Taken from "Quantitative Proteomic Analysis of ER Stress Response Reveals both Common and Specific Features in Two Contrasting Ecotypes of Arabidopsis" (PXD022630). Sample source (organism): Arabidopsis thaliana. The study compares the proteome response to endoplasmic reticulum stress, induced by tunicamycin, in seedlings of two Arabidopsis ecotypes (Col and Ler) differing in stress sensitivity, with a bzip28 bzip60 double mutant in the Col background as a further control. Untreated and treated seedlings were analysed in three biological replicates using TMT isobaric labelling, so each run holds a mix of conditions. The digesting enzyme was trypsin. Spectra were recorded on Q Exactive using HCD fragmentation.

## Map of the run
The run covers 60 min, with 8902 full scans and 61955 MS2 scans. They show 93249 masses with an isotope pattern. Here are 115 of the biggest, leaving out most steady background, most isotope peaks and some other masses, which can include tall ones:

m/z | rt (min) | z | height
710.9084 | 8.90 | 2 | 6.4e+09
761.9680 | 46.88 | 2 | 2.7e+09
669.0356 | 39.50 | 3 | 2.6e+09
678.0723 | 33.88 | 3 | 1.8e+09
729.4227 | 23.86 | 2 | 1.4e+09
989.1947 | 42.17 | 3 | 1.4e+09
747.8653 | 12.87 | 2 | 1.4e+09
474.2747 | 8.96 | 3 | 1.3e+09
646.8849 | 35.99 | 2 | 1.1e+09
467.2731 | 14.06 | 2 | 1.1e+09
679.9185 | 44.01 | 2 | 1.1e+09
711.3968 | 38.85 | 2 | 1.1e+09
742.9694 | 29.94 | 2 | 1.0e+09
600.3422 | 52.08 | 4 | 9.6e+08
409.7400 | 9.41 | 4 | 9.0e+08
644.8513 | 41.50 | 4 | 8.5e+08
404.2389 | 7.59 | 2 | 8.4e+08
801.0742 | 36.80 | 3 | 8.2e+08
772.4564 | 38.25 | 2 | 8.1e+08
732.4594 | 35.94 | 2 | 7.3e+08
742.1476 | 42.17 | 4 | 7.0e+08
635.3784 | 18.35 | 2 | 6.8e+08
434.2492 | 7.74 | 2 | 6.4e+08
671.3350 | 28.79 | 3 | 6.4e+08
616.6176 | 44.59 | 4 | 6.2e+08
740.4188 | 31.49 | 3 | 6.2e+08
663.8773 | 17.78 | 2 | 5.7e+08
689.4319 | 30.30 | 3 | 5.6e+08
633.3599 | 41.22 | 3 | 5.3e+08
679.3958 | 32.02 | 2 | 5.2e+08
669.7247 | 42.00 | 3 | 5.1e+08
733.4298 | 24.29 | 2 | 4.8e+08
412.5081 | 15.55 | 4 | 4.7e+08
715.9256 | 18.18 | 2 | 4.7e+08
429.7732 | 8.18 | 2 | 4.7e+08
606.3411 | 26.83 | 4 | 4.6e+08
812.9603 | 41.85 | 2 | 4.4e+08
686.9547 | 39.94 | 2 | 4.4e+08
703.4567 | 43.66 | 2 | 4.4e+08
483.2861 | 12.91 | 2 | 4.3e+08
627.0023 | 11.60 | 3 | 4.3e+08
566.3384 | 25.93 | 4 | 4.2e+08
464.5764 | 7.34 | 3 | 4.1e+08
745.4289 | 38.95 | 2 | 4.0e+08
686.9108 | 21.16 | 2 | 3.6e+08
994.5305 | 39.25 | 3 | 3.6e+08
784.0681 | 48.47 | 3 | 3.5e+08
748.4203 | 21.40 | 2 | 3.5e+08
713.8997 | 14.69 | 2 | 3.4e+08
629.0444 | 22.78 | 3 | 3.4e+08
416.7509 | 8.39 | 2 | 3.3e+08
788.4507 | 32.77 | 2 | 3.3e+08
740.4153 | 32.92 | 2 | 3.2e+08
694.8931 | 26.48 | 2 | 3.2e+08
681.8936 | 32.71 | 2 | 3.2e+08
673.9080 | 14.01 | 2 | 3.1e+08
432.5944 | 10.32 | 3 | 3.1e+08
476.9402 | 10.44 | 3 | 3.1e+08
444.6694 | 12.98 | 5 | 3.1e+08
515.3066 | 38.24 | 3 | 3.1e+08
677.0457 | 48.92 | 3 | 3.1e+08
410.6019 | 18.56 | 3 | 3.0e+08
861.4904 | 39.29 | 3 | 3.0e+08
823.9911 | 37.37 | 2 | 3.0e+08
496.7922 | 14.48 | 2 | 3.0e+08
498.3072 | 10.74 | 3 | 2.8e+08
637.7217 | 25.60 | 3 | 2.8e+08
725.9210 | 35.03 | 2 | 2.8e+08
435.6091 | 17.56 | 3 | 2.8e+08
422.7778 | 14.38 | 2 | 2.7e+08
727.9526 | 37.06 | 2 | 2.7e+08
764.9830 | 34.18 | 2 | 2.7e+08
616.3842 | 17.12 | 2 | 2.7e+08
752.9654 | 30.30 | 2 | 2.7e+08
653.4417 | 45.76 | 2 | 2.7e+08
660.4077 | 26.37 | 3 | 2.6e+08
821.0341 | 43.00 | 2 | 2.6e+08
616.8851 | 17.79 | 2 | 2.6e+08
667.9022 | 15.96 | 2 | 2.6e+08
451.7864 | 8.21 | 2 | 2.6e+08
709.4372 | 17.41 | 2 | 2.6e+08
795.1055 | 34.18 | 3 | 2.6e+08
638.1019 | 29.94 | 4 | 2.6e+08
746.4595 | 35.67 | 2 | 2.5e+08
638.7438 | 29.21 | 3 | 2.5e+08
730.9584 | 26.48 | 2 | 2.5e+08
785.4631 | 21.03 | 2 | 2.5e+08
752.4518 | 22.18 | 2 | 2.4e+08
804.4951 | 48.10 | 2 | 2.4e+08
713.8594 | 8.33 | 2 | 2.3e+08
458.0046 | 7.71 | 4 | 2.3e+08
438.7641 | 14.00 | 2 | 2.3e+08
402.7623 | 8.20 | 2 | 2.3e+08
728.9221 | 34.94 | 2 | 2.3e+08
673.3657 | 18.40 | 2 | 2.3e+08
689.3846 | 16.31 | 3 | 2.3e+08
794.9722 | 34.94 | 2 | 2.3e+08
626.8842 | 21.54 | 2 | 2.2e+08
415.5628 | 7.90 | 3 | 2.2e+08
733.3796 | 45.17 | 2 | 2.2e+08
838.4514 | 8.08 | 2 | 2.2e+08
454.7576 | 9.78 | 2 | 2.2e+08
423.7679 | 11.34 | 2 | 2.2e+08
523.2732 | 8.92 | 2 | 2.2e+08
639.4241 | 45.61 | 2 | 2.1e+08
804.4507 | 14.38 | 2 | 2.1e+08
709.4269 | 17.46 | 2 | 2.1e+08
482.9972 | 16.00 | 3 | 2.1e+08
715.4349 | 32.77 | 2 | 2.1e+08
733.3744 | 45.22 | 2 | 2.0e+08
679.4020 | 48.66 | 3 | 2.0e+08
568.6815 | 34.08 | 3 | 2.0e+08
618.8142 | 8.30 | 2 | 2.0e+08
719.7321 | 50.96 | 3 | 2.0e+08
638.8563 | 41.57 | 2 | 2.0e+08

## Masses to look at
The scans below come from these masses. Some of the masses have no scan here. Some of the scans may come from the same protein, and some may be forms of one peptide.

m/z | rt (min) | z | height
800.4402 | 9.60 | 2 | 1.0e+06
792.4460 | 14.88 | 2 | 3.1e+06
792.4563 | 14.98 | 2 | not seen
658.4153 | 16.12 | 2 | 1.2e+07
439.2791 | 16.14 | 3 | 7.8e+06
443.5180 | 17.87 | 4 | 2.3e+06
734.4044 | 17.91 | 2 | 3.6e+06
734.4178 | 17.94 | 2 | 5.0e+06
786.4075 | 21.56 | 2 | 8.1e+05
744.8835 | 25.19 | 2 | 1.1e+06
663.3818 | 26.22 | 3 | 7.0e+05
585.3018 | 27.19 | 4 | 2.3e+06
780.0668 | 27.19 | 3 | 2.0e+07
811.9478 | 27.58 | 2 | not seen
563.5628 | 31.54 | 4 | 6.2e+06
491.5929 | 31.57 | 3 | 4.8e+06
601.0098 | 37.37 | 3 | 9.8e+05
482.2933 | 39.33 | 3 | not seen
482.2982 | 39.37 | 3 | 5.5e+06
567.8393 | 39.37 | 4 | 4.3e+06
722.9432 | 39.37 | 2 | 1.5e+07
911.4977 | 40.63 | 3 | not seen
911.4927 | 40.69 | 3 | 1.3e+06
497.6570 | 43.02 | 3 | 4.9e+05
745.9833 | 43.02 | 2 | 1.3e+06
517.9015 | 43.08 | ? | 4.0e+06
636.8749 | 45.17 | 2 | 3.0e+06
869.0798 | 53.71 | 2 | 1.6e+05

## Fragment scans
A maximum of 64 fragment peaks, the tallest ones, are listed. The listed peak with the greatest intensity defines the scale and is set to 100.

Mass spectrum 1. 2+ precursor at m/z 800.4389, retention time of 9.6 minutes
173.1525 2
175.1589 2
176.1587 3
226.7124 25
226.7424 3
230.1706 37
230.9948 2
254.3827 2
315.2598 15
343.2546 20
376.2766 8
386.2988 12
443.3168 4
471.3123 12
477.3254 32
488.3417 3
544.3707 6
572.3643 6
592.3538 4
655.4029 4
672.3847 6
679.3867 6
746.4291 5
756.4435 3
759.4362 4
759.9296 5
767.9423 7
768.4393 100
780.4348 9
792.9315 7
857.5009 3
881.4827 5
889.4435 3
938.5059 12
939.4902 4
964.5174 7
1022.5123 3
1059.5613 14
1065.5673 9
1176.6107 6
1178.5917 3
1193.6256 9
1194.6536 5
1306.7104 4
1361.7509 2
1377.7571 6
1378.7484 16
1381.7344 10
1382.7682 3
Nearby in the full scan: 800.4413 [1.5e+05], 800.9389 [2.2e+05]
Ions assigned:
  230.17 whole tag
  315.26 a1
  343.25 b1
  376.28 y1
  443.32 a2
  471.31 b2
  477.33 y2
  544.37 a3
  572.36 b3
  592.35 y3
  655.40 b4-CH4SO
  679.39 y4
  756.44 b5-CH4SO
  768.44 precursor-CH4SO++
  780.43 y5
  857.50 b6-CH4SO
  881.48 y6
  964.52 y7-CH4SO
  1059.56 b8-CH4SO
  1065.57 y8-CH4SO
  1193.63 y9-CH4SO
Peptide call: [TMT6plex]-IQTM[Oxidation]TTSDTK[TMT6plex] (prob. 90%)

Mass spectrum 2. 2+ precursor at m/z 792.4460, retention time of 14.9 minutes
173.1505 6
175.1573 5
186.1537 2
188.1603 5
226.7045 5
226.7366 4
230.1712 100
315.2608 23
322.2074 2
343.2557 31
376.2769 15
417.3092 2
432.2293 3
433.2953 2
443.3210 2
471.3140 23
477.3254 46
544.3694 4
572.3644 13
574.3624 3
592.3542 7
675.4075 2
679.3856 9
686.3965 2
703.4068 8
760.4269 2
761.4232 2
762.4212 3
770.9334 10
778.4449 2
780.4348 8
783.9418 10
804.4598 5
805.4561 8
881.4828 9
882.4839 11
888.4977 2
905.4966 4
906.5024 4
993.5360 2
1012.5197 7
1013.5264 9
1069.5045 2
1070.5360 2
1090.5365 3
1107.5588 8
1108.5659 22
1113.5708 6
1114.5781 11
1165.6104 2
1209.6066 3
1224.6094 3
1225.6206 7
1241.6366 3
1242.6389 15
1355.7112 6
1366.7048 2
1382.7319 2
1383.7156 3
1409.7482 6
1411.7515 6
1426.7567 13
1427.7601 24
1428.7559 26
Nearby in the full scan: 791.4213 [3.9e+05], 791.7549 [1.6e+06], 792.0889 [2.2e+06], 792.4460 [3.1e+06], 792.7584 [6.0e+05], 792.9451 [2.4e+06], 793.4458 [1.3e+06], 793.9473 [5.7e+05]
Against scan 1, the neutral mass is about 15.99 Da lighter. The peaks in common include that scan's b2, b3, y1, y2, y3, y4, y5 and y6.
Ions assigned:
  230.17 whole tag
  315.26 a1
  343.26 b1
  376.28 y1
  443.32 a2
  471.31 b2
  477.33 y2
  544.37 a3
  572.36 b3
  592.35 y3
  675.41 a4
  679.39 y4
  703.41 b4
  762.42 y5-H2O
  780.43 y5
  804.46 b5
  881.48 y6
  905.50 b6
  906.50 b6 iso1
  1012.52 y7
  1090.54 b8-NH3
  1107.56 b8
  1113.57 y8
  1224.61 y9-NH3
  1241.64 y9
Peptide call: [TMT6plex]-IQTMTTSDTK[TMT6plex] (prob. 99%)

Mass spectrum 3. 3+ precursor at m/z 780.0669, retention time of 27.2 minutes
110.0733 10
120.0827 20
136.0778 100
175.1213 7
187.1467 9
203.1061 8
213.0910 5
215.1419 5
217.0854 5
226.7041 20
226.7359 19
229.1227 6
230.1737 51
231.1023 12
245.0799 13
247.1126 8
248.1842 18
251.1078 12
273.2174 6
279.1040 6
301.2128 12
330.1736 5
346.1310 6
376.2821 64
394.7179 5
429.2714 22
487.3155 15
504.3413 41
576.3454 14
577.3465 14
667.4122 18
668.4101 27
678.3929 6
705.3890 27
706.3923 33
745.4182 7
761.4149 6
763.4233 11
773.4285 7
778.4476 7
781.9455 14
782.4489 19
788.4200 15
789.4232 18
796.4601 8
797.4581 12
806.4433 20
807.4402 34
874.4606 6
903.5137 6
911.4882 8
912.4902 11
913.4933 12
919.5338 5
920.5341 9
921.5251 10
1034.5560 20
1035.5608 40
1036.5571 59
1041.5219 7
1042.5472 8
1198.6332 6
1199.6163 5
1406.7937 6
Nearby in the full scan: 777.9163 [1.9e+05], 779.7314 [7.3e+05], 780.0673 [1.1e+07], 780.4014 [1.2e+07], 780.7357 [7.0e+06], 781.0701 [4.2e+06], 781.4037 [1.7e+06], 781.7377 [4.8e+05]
Ions assigned:
  120.08 immonium F
  136.08 immonium Y
  187.15 int. TI-CO
  203.11 int. ET-CO
  213.09 int. ET-H2O
  215.14 int. TI
  217.09 int. ED-CO
  229.12 int. ID
  230.17 whole tag
  231.10 int. ET
  245.08 int. ED
  251.11 int. DY-CO
  273.22 a1
  279.10 int. DY
  301.21 b1
  330.17 int. TID
  346.13 int. TED
  376.28 y1
  429.27 b2
  487.32 y2-NH3
  504.34 y2
  576.35 b3
  667.41 y3
  705.39 b4
  778.45 y4-H2O
  788.42 b5-H2O
  789.42 b5-NH3
  796.46 y4
  806.44 b5
  911.49 y5
  919.53 b6
  1034.56 b7
Peptide call: [TMT6plex]-AQFETIDYTEDEYQK[TMT6plex] (prob. 99%)

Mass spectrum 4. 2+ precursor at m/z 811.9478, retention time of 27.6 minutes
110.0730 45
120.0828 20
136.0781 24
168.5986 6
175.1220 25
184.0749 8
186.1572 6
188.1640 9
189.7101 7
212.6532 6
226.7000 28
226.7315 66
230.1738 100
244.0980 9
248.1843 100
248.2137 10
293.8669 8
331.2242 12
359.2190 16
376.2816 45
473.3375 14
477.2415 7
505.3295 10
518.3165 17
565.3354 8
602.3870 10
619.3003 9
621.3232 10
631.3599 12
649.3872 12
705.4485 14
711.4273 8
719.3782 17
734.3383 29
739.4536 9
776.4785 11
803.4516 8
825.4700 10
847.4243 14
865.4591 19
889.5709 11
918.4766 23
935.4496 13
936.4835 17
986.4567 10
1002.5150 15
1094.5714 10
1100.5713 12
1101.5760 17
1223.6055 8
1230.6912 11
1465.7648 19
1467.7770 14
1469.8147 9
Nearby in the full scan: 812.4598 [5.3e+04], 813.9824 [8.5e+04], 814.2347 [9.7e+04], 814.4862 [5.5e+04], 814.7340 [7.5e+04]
Ions assigned:
  230.17 whole tag
  331.22 a1
  359.22 b1
  376.28 y1
  505.33 y2
  619.30 b3
  705.45 y4
  734.34 b4
  776.48 y5
  803.45 precursor-NH3++
  847.42 b5
  889.57 y6
  918.48 b6
  1100.57 b8-H2O
Peptide call: [TMT6plex]-EMEDIASLEK[TMT6plex] (prob. 99%)

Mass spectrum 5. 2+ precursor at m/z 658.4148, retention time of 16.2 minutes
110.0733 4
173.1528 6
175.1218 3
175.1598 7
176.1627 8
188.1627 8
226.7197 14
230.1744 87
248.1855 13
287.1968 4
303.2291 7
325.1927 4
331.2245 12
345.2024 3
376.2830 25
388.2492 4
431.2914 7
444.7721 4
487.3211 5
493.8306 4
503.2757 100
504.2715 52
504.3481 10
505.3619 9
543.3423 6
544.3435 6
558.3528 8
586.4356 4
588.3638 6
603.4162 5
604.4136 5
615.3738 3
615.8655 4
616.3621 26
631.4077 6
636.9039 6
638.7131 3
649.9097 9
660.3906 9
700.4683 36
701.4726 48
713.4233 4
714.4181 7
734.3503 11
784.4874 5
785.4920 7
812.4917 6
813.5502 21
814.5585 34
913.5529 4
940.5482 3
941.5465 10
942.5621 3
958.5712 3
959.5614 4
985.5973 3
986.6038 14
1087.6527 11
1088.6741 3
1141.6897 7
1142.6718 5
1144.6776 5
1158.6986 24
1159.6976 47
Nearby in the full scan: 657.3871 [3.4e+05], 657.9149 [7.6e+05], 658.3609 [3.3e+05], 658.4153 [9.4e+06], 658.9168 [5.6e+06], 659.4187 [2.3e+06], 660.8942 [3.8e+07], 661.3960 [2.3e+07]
Ions assigned:
  230.17 whole tag
  303.23 a1
  325.19 int. PVQ
  331.22 b1
  376.28 y1
  388.25 b2
  487.32 y2-NH3
  503.28 b3
  504.27 b3 iso1
  504.35 y2
  588.36 a4
  603.42 y3
  616.36 b4
  649.91 precursor-NH3++
  700.47 y4
  713.42 b5
  784.49 a6
  812.49 b6
  813.55 y5
  940.55 b7
  985.60 y7
Peptide call: [TMT6plex]-TGDLPVQK[TMT6plex] (prob. 99%)

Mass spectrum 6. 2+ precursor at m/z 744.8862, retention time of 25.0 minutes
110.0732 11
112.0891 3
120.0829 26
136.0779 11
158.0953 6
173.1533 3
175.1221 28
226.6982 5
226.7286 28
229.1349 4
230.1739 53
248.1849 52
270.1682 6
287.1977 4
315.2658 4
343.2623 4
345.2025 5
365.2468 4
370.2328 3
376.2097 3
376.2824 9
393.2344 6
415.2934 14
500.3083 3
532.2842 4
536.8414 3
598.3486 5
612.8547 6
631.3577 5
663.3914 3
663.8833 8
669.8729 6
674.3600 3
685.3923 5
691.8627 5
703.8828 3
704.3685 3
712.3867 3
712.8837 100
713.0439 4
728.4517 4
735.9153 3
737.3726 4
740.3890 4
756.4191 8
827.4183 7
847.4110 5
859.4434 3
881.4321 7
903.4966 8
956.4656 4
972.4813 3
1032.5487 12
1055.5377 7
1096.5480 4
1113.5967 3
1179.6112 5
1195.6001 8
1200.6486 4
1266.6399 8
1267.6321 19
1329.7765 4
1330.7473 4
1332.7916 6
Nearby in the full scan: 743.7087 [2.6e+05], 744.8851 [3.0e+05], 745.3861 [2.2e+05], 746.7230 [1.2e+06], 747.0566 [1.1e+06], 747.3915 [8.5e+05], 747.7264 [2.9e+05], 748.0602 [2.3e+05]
Ions assigned:
  112.09 immonium R-NH3
  120.08 immonium F
  158.10 y1-NH3
  175.12 y1
  229.13 y2-NH3
  230.17 whole tag
  287.20 b1
  370.23 b2-CH4SO
  376.21 y3-NH3
  393.23 y3
  598.35 b4-CH4SO
  685.39 b5-CH4SO
  712.88 precursor-CH4SO++
  740.39 y6
  756.42 b6-CH4SO
  827.42 y7
  903.50 b7-CH4SO
  956.47 y8
  1032.55 b8-CH4SO
  1055.54 y9
  1096.55 b8
  1179.61 b9-CH4SO
Peptide call: [TMT6plex]-GM[Oxidation]VESAFEFAR (prob. 99%)

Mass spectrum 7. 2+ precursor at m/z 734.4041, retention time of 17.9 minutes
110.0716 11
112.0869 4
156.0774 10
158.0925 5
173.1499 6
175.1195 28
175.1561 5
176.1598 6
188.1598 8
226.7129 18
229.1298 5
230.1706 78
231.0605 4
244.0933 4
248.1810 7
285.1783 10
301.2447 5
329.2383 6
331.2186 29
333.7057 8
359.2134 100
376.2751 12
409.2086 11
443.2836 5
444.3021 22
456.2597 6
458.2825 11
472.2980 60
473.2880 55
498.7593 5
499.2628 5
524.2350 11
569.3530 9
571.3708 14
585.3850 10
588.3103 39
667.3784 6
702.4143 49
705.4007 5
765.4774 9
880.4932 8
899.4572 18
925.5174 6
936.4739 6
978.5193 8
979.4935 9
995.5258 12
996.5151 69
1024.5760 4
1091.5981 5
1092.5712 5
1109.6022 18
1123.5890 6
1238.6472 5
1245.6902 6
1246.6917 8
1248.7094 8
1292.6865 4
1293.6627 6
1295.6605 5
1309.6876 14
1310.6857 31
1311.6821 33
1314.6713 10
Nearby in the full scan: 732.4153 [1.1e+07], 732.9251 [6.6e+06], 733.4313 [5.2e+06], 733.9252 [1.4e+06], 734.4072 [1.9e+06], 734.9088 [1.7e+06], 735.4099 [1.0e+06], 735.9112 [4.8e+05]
Ions assigned:
  112.09 immonium R-NH3
  158.09 y1-NH3
  175.12 y1
  229.13 y2-NH3
  230.17 whole tag
  231.06 int. DD
  244.09 int. DQ
  331.22 a1
  359.21 b1
  409.21 int. PPVD
  444.30 a2
  456.26 y4-NH3
  472.30 b2
  473.29 y4
  498.76 y9++
  499.26 y9++ iso1
  524.24 int. PPVDD
  569.35 b3
  588.31 y5
  765.48 b5
  880.49 b6
  899.46 y8
  978.52 y9-H2O
  979.49 y9-NH3
  995.53 b7
  996.52 y9
  1091.60 y10-H2O
  1092.57 y10-NH3
  1109.60 y10
  1123.59 b8
Peptide call: [TMT6plex]-ELPPVDDQVAR (prob. 90%)

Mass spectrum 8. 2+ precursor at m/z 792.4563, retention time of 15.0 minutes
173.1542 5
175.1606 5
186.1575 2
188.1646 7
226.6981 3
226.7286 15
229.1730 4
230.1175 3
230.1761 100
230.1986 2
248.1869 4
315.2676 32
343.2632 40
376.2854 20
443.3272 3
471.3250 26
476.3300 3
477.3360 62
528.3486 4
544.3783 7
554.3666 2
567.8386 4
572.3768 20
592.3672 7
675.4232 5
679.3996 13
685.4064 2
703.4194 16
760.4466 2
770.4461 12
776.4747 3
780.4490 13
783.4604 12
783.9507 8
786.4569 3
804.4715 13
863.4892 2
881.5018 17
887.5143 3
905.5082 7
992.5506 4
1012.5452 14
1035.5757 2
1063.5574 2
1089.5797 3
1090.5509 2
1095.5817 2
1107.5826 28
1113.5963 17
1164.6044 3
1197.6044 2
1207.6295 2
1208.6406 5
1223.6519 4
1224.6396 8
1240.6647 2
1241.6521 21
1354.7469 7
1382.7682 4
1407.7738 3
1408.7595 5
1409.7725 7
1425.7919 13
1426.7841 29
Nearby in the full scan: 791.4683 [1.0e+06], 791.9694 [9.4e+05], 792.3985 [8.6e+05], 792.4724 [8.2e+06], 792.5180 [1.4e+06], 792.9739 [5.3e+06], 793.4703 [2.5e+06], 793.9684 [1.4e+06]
Same precursor as scan 2 and at about the same time. Shared peaks include that scan's b8, y1, y2, y3, y4, y5, y6 and y9.
Ions assigned:
  230.12 int. QT
  230.18 whole tag
  315.27 a1
  343.26 b1
  376.29 y1
  443.33 a2
  471.33 b2
  477.34 y2
  544.38 a3
  554.37 b3-H2O
  572.38 b3
  592.37 y3
  675.42 a4
  679.40 y4
  685.41 b4-H2O
  703.42 b4
  776.47 a5
  780.45 y5
  783.46 precursor-H2O++
  783.95 precursor-NH3++
  786.46 b5-H2O
  804.47 b5
  863.49 y6-H2O
  881.50 y6
  887.51 b6-H2O
  992.55 b7
  1012.55 y7
  1089.58 b8-H2O
  1090.55 b8-NH3
  1095.58 y8-H2O
  1107.58 b8
  1113.60 y8
  1208.64 b9
  1223.65 y9-H2O
  1224.64 y9-NH3
  1241.65 y9
Peptide call: [TMT6plex]-IQTMTTSDTK[TMT6plex] (prob. 99%)

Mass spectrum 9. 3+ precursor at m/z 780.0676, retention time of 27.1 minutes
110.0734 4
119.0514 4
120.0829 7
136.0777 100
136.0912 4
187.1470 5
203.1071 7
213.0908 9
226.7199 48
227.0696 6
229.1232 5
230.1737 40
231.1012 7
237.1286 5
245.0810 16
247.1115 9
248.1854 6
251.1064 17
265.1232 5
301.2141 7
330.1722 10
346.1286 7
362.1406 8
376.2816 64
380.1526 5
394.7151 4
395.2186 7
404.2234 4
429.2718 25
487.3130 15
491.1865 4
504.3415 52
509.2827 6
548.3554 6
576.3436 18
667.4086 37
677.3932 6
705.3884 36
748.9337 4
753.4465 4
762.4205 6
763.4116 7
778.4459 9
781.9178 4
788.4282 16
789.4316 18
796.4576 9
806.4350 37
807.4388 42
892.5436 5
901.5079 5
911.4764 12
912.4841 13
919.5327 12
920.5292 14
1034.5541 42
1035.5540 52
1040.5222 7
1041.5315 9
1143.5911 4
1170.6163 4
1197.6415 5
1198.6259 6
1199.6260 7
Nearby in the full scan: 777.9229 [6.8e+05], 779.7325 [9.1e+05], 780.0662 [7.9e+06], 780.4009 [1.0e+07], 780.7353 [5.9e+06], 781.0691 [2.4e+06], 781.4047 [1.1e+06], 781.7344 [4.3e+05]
The same precursor as scan 3 and at about the same time. The peaks in common include that scan's b5, b6, b7, y1, y2, y3, y4 and y5.
Ions assigned:
  120.08 immonium F
  136.08 immonium Y
  203.11 int. ET-CO
  213.09 int. ET-H2O
  227.07 int. ED-H2O
  229.12 int. ID
  230.17 whole tag
  231.10 int. ET
  237.13 int. YT-CO
  245.08 int. ED
  247.11 int. YT-H2O
  265.12 int. YT
  301.21 b1
  330.17 int. TID
  346.13 int. TED
  362.14 int. DYT-H2O
  376.28 y1
  380.15 int. DYT
  429.27 b2
  487.31 y2-NH3
  504.34 y2
  548.36 a3
  576.34 b3
  667.41 y3
  677.39 a4
  705.39 b4
  778.45 y4-H2O
  788.43 b5-H2O
  796.46 y4
  806.44 b5
  901.51 b6-H2O
  911.48 y5
  912.48 y5 iso1
  919.53 b6
  920.53 b6 iso1
  1034.55 b7
  1035.55 b7 iso1
  1040.52 y6
  1041.53 y6 iso1
Peptide call: [TMT6plex]-AQFETIDYTEDEYQK[TMT6plex] (prob. 99%)

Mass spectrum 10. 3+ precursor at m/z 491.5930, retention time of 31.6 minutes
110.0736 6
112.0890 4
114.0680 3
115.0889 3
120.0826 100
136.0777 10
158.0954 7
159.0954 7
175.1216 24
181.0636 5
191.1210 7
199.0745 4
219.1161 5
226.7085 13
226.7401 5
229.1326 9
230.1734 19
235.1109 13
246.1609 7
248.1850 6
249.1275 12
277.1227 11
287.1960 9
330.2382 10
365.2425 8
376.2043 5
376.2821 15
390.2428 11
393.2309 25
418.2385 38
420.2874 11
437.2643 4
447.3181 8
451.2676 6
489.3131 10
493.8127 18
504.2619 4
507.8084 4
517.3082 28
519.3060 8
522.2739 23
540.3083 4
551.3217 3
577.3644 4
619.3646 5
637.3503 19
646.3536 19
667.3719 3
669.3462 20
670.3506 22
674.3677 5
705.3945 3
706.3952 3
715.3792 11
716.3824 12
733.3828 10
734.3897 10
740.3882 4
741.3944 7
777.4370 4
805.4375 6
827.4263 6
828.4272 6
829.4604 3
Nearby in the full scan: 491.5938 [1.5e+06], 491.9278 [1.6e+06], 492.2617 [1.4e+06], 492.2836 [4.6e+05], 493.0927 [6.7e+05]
Relative to scan 6, the neutral mass is about 16.00 Da lighter. Recurring here: scan 6's b1, y1, y3 and y6.
Ions assigned:
  112.09 immonium R-NH3
  120.08 immonium F
  158.10 y1-NH3
  175.12 y1
  191.12 int. AF-CO
  219.12 int. AF
  229.13 y2-NH3
  230.17 whole tag
  246.16 y2
  249.13 int. FE-CO
  277.12 int. FE
  287.20 b1
  376.20 y3-NH3
  390.24 a2
  393.23 y3
  418.24 b2
  489.31 a3
  504.26 y4-H2O
  517.31 b3
  522.27 y4
  646.35 b4
  669.35 y5
  705.39 a5
  715.38 b5-H2O
  733.38 b5
  740.39 y6
Peptide call: [TMT6plex]-GMVESAFEFAR (prob. 99%)

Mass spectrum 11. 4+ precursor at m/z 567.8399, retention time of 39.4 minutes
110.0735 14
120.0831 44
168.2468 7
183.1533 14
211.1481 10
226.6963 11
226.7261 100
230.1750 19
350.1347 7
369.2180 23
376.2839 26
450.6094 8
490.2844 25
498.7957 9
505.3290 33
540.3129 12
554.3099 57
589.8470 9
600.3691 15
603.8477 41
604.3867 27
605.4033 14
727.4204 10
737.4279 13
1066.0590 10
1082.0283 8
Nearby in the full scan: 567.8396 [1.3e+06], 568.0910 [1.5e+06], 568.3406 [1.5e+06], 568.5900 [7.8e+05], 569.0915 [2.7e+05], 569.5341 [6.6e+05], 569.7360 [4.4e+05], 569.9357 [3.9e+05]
Ions assigned:
  110.07 immonium H
  120.08 immonium F
  183.15 int. PL-CO
  211.15 int. PL
  230.18 whole tag
  369.22 b4++
  376.28 y1
  490.28 b6++
  505.33 y2
  554.31 b7++
  600.37 b3
  603.85 b8++
  737.43 b4
Peptide call: [TMT6plex]-ELQHIEQVFTPLVEK[TMT6plex] (prob. 99%)

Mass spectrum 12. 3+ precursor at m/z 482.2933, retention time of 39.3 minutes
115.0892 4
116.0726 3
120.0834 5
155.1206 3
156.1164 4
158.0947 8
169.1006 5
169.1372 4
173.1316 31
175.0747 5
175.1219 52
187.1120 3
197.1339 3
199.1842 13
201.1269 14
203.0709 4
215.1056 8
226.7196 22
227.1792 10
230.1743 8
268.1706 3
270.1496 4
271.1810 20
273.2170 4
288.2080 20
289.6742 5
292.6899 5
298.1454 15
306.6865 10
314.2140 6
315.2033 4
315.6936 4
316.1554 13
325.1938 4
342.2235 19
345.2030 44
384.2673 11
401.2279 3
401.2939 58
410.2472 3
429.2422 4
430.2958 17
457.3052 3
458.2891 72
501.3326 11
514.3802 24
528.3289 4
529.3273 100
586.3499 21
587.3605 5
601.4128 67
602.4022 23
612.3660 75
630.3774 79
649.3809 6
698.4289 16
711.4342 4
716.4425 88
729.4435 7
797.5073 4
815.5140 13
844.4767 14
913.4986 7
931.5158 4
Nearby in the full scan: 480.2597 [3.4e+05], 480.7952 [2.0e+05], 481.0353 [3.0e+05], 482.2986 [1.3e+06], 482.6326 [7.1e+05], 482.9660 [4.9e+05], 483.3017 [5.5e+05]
Ions assigned:
  158.09 y1-NH3
  173.13 int. TV-CO
  175.07 int. DS-CO
  175.12 y1
  187.11 int. VD-CO
  199.18 int. IL-CO
  201.13 int. TV
  203.07 int. DS
  215.11 int. VD
  227.18 int. IL
  230.17 whole tag
  271.18 y2-NH3
  288.21 y2
  298.15 int. TVD-H2O
  314.21 int. SIL
  316.16 int. TVD
  345.20 b1
  384.27 y3-NH3
  401.29 y3
  429.24 int. DSIL
  430.30 a2
  458.29 b2
  501.33 a3
  514.38 y4
  529.33 b3
  601.41 y5
  612.37 b4-H2O
  630.38 b4
  698.43 y6-H2O
  711.43 b5-H2O
  716.44 y6
  729.44 b5
  797.51 y7-H2O
  815.51 y7
  844.48 b6
  913.50 b7-H2O
  931.52 b7
Peptide call: [TMT6plex]-DLATVDSILLR (prob. 99%)

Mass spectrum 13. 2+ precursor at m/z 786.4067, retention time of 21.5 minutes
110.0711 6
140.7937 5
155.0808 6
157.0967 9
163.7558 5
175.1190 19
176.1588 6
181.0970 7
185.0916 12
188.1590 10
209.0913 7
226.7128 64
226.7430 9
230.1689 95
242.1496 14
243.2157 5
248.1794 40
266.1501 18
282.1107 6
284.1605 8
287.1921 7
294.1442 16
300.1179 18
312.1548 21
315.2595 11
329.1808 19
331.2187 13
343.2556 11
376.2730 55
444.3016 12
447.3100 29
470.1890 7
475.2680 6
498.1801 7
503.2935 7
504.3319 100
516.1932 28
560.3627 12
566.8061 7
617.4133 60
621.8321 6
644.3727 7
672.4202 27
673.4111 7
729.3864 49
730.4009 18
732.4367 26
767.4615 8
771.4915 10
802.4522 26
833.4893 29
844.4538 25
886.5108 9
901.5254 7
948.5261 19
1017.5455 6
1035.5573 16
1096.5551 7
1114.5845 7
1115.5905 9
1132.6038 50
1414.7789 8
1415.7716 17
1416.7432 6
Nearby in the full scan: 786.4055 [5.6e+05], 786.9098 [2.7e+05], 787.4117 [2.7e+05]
Ions assigned: no assignments
Peptide call: none found

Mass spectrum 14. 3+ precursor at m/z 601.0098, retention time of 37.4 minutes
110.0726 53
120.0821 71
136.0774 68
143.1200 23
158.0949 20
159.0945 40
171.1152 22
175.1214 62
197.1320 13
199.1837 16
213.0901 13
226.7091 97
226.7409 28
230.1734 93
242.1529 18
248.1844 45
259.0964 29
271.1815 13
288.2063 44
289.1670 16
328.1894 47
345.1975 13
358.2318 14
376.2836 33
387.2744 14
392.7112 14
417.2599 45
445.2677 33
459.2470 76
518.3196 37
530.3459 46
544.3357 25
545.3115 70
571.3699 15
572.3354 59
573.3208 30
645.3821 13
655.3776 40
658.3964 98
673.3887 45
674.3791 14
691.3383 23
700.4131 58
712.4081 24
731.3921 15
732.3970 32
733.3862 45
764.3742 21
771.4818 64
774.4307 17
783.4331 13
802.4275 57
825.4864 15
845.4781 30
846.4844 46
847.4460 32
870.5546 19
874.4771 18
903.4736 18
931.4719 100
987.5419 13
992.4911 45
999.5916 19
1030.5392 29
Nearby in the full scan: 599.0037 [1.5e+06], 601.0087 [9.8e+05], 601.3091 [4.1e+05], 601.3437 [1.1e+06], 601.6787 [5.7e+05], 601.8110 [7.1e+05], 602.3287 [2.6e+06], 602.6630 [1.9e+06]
Ions assigned:
  158.09 y1-NH3
  175.12 y1
  230.17 whole tag
  271.18 y2-NH3
  288.21 y2
  345.20 b1
  459.25 b2
  544.34 a3
  545.31 y4
  572.34 b3
  645.38 a4
  655.38 b4-H2O
  658.40 y5
  673.39 b4
  771.48 y6
  774.43 a5
  802.43 b5
  870.55 y7
  903.47 a6
  931.47 b6
  999.59 y8
  1030.54 b7
Peptide call: [TMT6plex]-DNITEEVLLQEIR (prob. 99%)

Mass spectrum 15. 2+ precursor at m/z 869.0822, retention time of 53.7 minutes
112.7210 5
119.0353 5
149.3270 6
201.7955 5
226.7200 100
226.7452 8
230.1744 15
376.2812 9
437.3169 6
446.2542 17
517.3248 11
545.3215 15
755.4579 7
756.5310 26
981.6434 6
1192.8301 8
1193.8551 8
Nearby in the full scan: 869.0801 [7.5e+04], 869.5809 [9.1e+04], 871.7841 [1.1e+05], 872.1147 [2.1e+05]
Ions assigned:
  230.17 whole tag
  376.28 y1
  437.32 int. PLII
  446.25 b2
  517.32 a3
  545.32 b3
  755.46 b5
  756.53 y5
  981.64 b7
  1192.83 y9
Peptide call: [TMT6plex]-ESVPLIIPLLGK[TMT6plex] (prob. 90%)

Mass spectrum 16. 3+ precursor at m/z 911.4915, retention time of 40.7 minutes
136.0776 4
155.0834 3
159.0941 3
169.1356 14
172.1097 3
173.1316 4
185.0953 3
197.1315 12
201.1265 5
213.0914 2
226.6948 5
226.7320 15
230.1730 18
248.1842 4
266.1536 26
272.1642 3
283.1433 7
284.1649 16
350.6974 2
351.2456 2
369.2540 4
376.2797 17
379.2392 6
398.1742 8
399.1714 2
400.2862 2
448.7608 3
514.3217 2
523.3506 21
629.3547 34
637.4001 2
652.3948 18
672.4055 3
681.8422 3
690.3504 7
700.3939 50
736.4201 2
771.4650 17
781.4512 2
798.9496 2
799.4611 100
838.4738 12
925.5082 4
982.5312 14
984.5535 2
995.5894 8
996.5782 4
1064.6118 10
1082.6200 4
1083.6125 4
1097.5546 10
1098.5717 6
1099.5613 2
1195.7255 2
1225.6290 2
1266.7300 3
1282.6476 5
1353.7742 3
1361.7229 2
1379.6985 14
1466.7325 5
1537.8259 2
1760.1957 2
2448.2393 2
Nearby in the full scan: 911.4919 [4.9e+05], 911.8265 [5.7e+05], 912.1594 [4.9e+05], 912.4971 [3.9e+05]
Ions assigned:
  155.08 int. PG
  159.09 immonium W
  169.14 int. VP-CO
  173.13 int. SI-CO
  185.10 int. SP
  197.13 int. VP
  201.13 int. SI
  230.17 whole tag
  266.15 int. PVS-H2O
  272.16 int. SIA
  283.14 int. PGQ
  284.16 int. PVS
  376.28 y1
  398.17 int. PGQD
  399.17 int. PGQD iso1
  400.29 b2
  514.32 b3
  523.35 y2
  629.35 b4
  652.39 y3
  672.41 a5
  681.84 y10-NH3++
  690.35 y10++
  700.39 b5
  771.47 a6
  781.45 b6-H2O
  799.46 b6
  838.47 y4
  925.51 y5
  982.53 y6
  995.59 b8
  996.58 b8 iso1
  1064.61 b9-H2O
  1082.62 b9
  1083.61 b9 iso1
  1097.55 y7
  1098.57 y7 iso1
  1099.56 y7 iso2
  1225.63 y8
  1266.73 b11
  1282.65 y9
  1353.77 b12
  1379.70 y10
  1466.73 y11
Peptide call: [TMT6plex]-GLNDAVPVSIASPGQDGSWEFK[TMT6plex] (prob. 99%)

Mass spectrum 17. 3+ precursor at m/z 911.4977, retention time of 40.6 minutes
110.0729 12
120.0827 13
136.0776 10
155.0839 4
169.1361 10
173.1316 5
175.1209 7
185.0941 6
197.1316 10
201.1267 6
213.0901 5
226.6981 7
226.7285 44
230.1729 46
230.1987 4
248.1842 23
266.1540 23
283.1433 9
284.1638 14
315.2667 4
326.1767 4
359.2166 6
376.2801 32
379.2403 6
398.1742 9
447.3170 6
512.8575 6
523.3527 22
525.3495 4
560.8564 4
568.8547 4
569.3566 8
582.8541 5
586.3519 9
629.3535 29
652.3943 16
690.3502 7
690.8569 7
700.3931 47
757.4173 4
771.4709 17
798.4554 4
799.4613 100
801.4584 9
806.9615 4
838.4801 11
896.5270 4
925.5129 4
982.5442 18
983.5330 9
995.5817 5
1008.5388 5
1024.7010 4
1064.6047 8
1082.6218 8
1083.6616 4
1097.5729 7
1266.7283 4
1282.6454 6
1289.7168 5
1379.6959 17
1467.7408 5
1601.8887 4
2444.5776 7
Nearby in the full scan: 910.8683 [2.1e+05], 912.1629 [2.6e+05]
The same precursor as scan 16 and at about the same time. Shared peaks include scan 16's y3, y4, y5, y6, y7, y9, y10 and y10++.
Ions assigned:
  120.08 immonium F
  155.08 int. PG
  169.14 int. VP-CO
  173.13 int. SI-CO
  185.09 int. SP
  197.13 int. VP
  201.13 int. SI
  230.17 whole tag
  266.15 int. PVS-H2O
  283.14 int. PGQ
  284.16 int. PVS
  376.28 y1
  398.17 int. PGQD
  523.35 y2
  629.35 b4
  652.39 y3
  690.35 y10++
  690.86 y10++ iso1
  700.39 b5
  771.47 a6
  799.46 b6
  838.48 y4
  896.53 b7
  925.51 y5
  982.54 y6
  983.53 y6 iso1
  995.58 b8
  1008.54 y17-NH3++
  1064.60 b9-H2O
  1082.62 b9
  1097.57 y7
  1266.73 b11
  1282.65 y9
  1379.70 y10
Peptide call: [TMT6plex]-GLNDAVPVSIASPGQDGSWEFK[TMT6plex] (prob. 99%)

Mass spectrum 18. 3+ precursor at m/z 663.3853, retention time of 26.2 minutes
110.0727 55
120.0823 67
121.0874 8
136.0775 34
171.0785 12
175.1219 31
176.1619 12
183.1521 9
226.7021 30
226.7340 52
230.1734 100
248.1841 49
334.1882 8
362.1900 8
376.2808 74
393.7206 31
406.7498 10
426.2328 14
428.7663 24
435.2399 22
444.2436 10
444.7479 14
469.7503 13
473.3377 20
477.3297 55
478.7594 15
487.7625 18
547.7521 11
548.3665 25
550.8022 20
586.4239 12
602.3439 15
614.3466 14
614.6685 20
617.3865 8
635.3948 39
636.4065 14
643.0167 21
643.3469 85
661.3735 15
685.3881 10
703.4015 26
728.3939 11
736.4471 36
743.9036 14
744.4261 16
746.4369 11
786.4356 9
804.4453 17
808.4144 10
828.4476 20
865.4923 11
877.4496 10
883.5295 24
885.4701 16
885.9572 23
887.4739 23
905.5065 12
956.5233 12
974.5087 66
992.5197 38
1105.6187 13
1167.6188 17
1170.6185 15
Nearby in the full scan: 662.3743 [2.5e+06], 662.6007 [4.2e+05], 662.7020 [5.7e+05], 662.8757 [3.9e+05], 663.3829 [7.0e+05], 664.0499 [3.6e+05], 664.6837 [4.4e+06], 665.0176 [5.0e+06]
Ions assigned:
  120.08 immonium F
  121.09 immonium F iso1
  230.17 whole tag
  376.28 y1
  477.33 y2
  548.37 y3
  602.34 b4
  617.39 y4-H2O
  635.39 y4
  636.41 y4 iso1
  685.39 b5-H2O
  703.40 b5
  728.39 y12-H2O++
  736.45 y5
  786.44 b6-H2O
  804.45 b6
  865.49 y6-H2O
  883.53 y6
  887.47 b7-H2O
  905.51 b7
  974.51 b8-H2O
  992.52 b8
  1105.62 b9
Peptide call: [TMT6plex]-PSTSTTTSIFTSATK[TMT6plex] (prob. 99%)

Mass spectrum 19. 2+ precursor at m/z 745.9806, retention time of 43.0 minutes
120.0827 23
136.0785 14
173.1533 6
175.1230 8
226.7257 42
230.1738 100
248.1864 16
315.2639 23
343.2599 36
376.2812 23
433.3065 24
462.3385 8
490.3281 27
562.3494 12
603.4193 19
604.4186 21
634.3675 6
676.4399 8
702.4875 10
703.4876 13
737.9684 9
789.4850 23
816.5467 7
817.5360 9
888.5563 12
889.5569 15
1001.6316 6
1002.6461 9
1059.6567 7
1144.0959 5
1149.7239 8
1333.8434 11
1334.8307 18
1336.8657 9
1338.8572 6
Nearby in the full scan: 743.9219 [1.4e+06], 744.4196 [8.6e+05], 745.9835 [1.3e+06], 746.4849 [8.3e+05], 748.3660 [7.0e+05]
Ions assigned:
  120.08 immonium F
  230.17 whole tag
  315.26 a1
  343.26 b1
  376.28 y1
  433.31 y2
  462.34 a2
  490.33 b2
  562.35 y3
  603.42 b3
  702.49 b4
  789.49 y5
  816.55 b5
  888.56 y6
  1001.63 y7
Peptide call: [TMT6plex]-LFLVNLEGK[TMT6plex] (prob. 99%)

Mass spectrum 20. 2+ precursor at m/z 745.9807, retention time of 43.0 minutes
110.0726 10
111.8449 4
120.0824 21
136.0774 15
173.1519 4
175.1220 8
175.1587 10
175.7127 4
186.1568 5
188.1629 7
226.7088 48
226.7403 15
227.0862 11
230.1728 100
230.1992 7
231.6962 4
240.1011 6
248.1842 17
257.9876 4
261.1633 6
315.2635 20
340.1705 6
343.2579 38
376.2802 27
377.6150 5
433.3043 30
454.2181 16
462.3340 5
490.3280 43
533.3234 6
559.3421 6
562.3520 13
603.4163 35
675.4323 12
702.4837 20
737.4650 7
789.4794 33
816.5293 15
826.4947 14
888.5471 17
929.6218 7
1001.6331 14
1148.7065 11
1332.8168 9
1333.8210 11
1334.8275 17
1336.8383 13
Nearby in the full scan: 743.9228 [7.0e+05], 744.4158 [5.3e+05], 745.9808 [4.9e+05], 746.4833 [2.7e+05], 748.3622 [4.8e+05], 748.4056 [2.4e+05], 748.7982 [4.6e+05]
The same precursor as scan 19 and at about the same time. Shared peaks include that scan's b4, b5, y1, y2, y3, y5, y6 and y7.
Ions assigned:
  120.08 immonium F
  230.17 whole tag
  261.16 int. FL
  315.26 a1
  343.26 b1
  376.28 y1
  433.30 y2
  462.33 a2
  490.33 b2
  562.35 y3
  603.42 b3
  675.43 y4
  702.48 b4
  737.47 precursor-NH3++
  789.48 y5
  816.53 b5
  888.55 y6
  929.62 b6
  1001.63 y7
  1148.71 y8
Peptide call: [TMT6plex]-LFLVNLEGK[TMT6plex] (prob. 99%)

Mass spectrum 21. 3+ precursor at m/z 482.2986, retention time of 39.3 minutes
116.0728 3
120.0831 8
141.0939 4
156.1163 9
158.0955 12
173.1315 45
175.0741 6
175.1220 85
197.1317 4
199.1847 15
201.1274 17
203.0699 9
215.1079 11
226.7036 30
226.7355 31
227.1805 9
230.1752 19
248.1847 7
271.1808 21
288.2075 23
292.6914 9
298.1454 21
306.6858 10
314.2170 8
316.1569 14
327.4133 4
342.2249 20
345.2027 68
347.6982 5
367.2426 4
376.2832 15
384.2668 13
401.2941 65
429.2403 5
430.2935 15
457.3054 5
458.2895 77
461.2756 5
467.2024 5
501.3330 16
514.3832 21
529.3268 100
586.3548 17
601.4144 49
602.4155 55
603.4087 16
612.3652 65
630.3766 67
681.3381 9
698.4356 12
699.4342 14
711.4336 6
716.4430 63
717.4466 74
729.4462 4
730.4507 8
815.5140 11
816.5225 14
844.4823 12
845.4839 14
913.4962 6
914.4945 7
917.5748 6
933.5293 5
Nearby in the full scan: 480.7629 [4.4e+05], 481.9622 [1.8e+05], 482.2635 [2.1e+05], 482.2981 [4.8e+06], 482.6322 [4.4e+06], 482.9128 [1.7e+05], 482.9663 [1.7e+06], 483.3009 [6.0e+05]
Same precursor as scan 12 and at about the same time. Shared peaks include that scan's b6, y1, y2, y3, y4, y5, y6 and y7.
Ions assigned:
  158.10 y1-NH3
  173.13 int. TV-CO
  175.07 int. DS-CO
  175.12 y1
  199.18 int. IL-CO
  201.13 int. TV
  203.07 int. DS
  215.11 int. VD
  227.18 int. IL
  230.18 whole tag
  271.18 y2-NH3
  288.21 y2
  298.15 int. TVD-H2O
  314.22 int. SIL
  316.16 int. TVD
  345.20 b1
  384.27 y3-NH3
  401.29 y3
  429.24 int. DSIL
  430.29 a2
  458.29 b2
  501.33 a3
  514.38 y4
  529.33 b3
  601.41 y5
  612.37 b4-H2O
  630.38 b4
  698.44 y6-H2O
  711.43 b5-H2O
  716.44 y6
  729.45 b5
  815.51 y7
  844.48 b6
  913.50 b7-H2O
Peptide call: [TMT6plex]-DLATVDSILLR (prob. 99%)

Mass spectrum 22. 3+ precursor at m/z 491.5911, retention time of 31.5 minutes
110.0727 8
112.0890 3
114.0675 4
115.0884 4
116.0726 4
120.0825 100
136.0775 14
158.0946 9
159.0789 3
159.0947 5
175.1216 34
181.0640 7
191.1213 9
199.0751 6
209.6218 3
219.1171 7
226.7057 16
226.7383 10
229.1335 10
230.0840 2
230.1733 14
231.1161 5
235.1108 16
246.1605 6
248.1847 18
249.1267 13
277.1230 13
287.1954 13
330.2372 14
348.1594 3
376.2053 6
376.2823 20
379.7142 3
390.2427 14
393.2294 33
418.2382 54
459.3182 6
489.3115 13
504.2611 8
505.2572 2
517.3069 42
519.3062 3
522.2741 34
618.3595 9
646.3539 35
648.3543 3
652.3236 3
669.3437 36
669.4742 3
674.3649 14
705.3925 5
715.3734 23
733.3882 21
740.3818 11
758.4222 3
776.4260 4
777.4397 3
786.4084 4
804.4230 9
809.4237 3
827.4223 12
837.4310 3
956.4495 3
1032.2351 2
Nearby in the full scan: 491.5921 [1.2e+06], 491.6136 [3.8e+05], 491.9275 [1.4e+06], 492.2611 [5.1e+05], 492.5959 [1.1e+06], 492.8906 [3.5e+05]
Same precursor as scan 10 and at about the same time. The peaks in common include that scan's b4, b5, y1, y2, y3, y4, y5 and y6.
Ions assigned:
  112.09 immonium R-NH3
  120.08 immonium F
  158.09 y1-NH3
  159.08 int. SA
  175.12 y1
  191.12 int. AF-CO
  219.12 int. AF
  229.13 y2-NH3
  230.17 whole tag
  231.12 int. MV
  246.16 y2
  249.13 int. FE-CO
  277.12 int. FE
  287.20 b1
  348.16 int. AFE
  376.21 y3-NH3
  390.24 a2
  393.23 y3
  418.24 b2
  489.31 a3
  504.26 y4-H2O
  505.26 y4-H2O iso1
  517.31 b3
  522.27 y4
  618.36 a4
  646.35 b4
  652.32 y5-NH3
  669.34 y5
  705.39 a5
  715.37 b5-H2O
  733.39 b5
  740.38 y6
  776.43 a6
  777.44 a6 iso1
  786.41 b6-H2O
  804.42 b6
  827.42 y7
Peptide call: [TMT6plex]-GMVESAFEFAR (prob. 99%)

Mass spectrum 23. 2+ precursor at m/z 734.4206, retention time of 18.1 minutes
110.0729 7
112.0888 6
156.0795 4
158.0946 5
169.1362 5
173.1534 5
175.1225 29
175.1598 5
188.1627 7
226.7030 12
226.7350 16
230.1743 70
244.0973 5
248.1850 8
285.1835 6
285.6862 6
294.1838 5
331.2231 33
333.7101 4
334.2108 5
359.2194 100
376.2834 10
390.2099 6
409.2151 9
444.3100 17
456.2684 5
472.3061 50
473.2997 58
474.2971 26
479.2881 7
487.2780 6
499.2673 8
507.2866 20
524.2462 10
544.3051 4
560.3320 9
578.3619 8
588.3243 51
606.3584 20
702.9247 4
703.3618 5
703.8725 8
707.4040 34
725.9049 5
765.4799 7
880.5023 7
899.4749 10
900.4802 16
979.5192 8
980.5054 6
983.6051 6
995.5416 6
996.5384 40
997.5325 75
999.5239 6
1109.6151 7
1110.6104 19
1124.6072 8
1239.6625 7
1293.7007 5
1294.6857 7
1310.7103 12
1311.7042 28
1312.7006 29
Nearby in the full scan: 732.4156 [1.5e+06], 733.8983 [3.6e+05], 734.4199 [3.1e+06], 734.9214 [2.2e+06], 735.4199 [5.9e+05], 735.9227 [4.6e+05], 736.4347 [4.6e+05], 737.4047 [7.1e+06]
Same precursor as scan 7 and at about the same time. The peaks in common include that scan's b5, b6, b7, y1, y4, y5, y8 and y10.
Ions assigned:
  112.09 immonium R-NH3
  158.09 y1-NH3
  175.12 y1
  230.17 whole tag
  244.10 int. DQ
  294.18 int. PPV
  331.22 a1
  359.22 b1
  409.22 int. PPVD
  444.31 a2
  456.27 y4-NH3
  472.31 b2
  473.30 y4
  474.30 y4 iso1
  524.25 int. PPVDD
  588.32 y5
  703.36 y6
  725.90 precursor-NH3++
  765.48 b5
  880.50 b6
  899.47 y8
  979.52 y9-NH3
  995.54 b7
  996.54 y9
  1109.62 y10
  1293.70 b10
  1294.69 b10 iso1
Peptide call: [TMT6plex]-ELPPVDDQVAR (prob. 99%)

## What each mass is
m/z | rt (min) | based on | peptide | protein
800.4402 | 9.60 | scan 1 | [TMT6plex]-IQTM[Oxidation]TTSDTK[TMT6plex] | ISPG
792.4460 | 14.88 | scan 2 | [TMT6plex]-IQTMTTSDTK[TMT6plex] | ISPG
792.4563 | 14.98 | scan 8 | [TMT6plex]-IQTMTTSDTK[TMT6plex] | ISPG
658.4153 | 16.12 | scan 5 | [TMT6plex]-TGDLPVQK[TMT6plex] | ISPG
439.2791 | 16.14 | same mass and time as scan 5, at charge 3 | [TMT6plex]-TGDLPVQK[TMT6plex] | ISPG
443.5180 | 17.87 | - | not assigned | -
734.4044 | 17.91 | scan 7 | [TMT6plex]-ELPPVDDQVAR | ISPG
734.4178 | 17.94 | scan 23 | [TMT6plex]-ELPPVDDQVAR | ISPG
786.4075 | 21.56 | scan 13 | not assigned | -
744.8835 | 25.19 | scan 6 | [TMT6plex]-GM[Oxidation]VESAFEFAR | ISPG
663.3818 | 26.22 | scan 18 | [TMT6plex]-PSTSTTTSIFTSATK[TMT6plex] | GST C-terminal domain-containing protein (Q8LG40)
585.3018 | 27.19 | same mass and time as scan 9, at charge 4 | [TMT6plex]-AQFETIDYTEDEYQK[TMT6plex] | ISPG
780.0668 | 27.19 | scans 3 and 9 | [TMT6plex]-AQFETIDYTEDEYQK[TMT6plex] | ISPG
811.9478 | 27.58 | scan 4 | [TMT6plex]-EMEDIASLEK[TMT6plex] | ARC5
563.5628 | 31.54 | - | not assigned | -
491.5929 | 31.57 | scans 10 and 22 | [TMT6plex]-GMVESAFEFAR | ISPG
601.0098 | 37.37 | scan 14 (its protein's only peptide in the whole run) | [TMT6plex]-DNITEEVLLQEIR | mRNA guanylyltransferase (F4IYM6) (rests on one peptide)
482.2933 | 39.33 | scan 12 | [TMT6plex]-DLATVDSILLR | ISPG
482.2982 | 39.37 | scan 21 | [TMT6plex]-DLATVDSILLR | ISPG
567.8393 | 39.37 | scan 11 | [TMT6plex]-ELQHIEQVFTPLVEK[TMT6plex] | ISPG
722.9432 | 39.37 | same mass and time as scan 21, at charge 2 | [TMT6plex]-DLATVDSILLR | ISPG
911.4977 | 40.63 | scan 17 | [TMT6plex]-GLNDAVPVSIASPGQDGSWEFK[TMT6plex] | GST C-terminal domain-containing protein (Q8LG40)
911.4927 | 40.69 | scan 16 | [TMT6plex]-GLNDAVPVSIASPGQDGSWEFK[TMT6plex] | GST C-terminal domain-containing protein (Q8LG40)
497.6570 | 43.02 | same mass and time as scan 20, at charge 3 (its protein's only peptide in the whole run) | [TMT6plex]-LFLVNLEGK[TMT6plex] | At3g11230 (rests on one peptide)
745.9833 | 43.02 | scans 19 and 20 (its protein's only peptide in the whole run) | [TMT6plex]-LFLVNLEGK[TMT6plex] | At3g11230 (rests on one peptide)
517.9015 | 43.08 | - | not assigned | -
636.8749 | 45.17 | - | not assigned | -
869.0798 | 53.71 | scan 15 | [TMT6plex]-ESVPLIIPLLGK[TMT6plex] | ARC5

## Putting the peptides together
- Scans 1, 2, 3, 5, 6, 7, 8, 9, 10, 11, 12, 21, 22 and 23: 7 peptides of 4-hydroxy-3-methylbut-2-en-1-yl diphosphate synthase (ferredoxin), chloroplastic (ISPG, F4K0E8). These scans cover residues 105-114, 196-225, 256-266, 390-397 and 445-466 of its 741 residues.
- Scans 4 and 15: 2 peptides of Dynamin-like protein ARC5 (ARC5, Q84N64). These scans cover residues 298-307 and 340-351 of its 777 residues.
- Scans 16, 17 and 18: 2 peptides of GST C-terminal domain-containing protein (Q8LG40). These scans cover residues 30-44 and 128-149 of its 399 residues.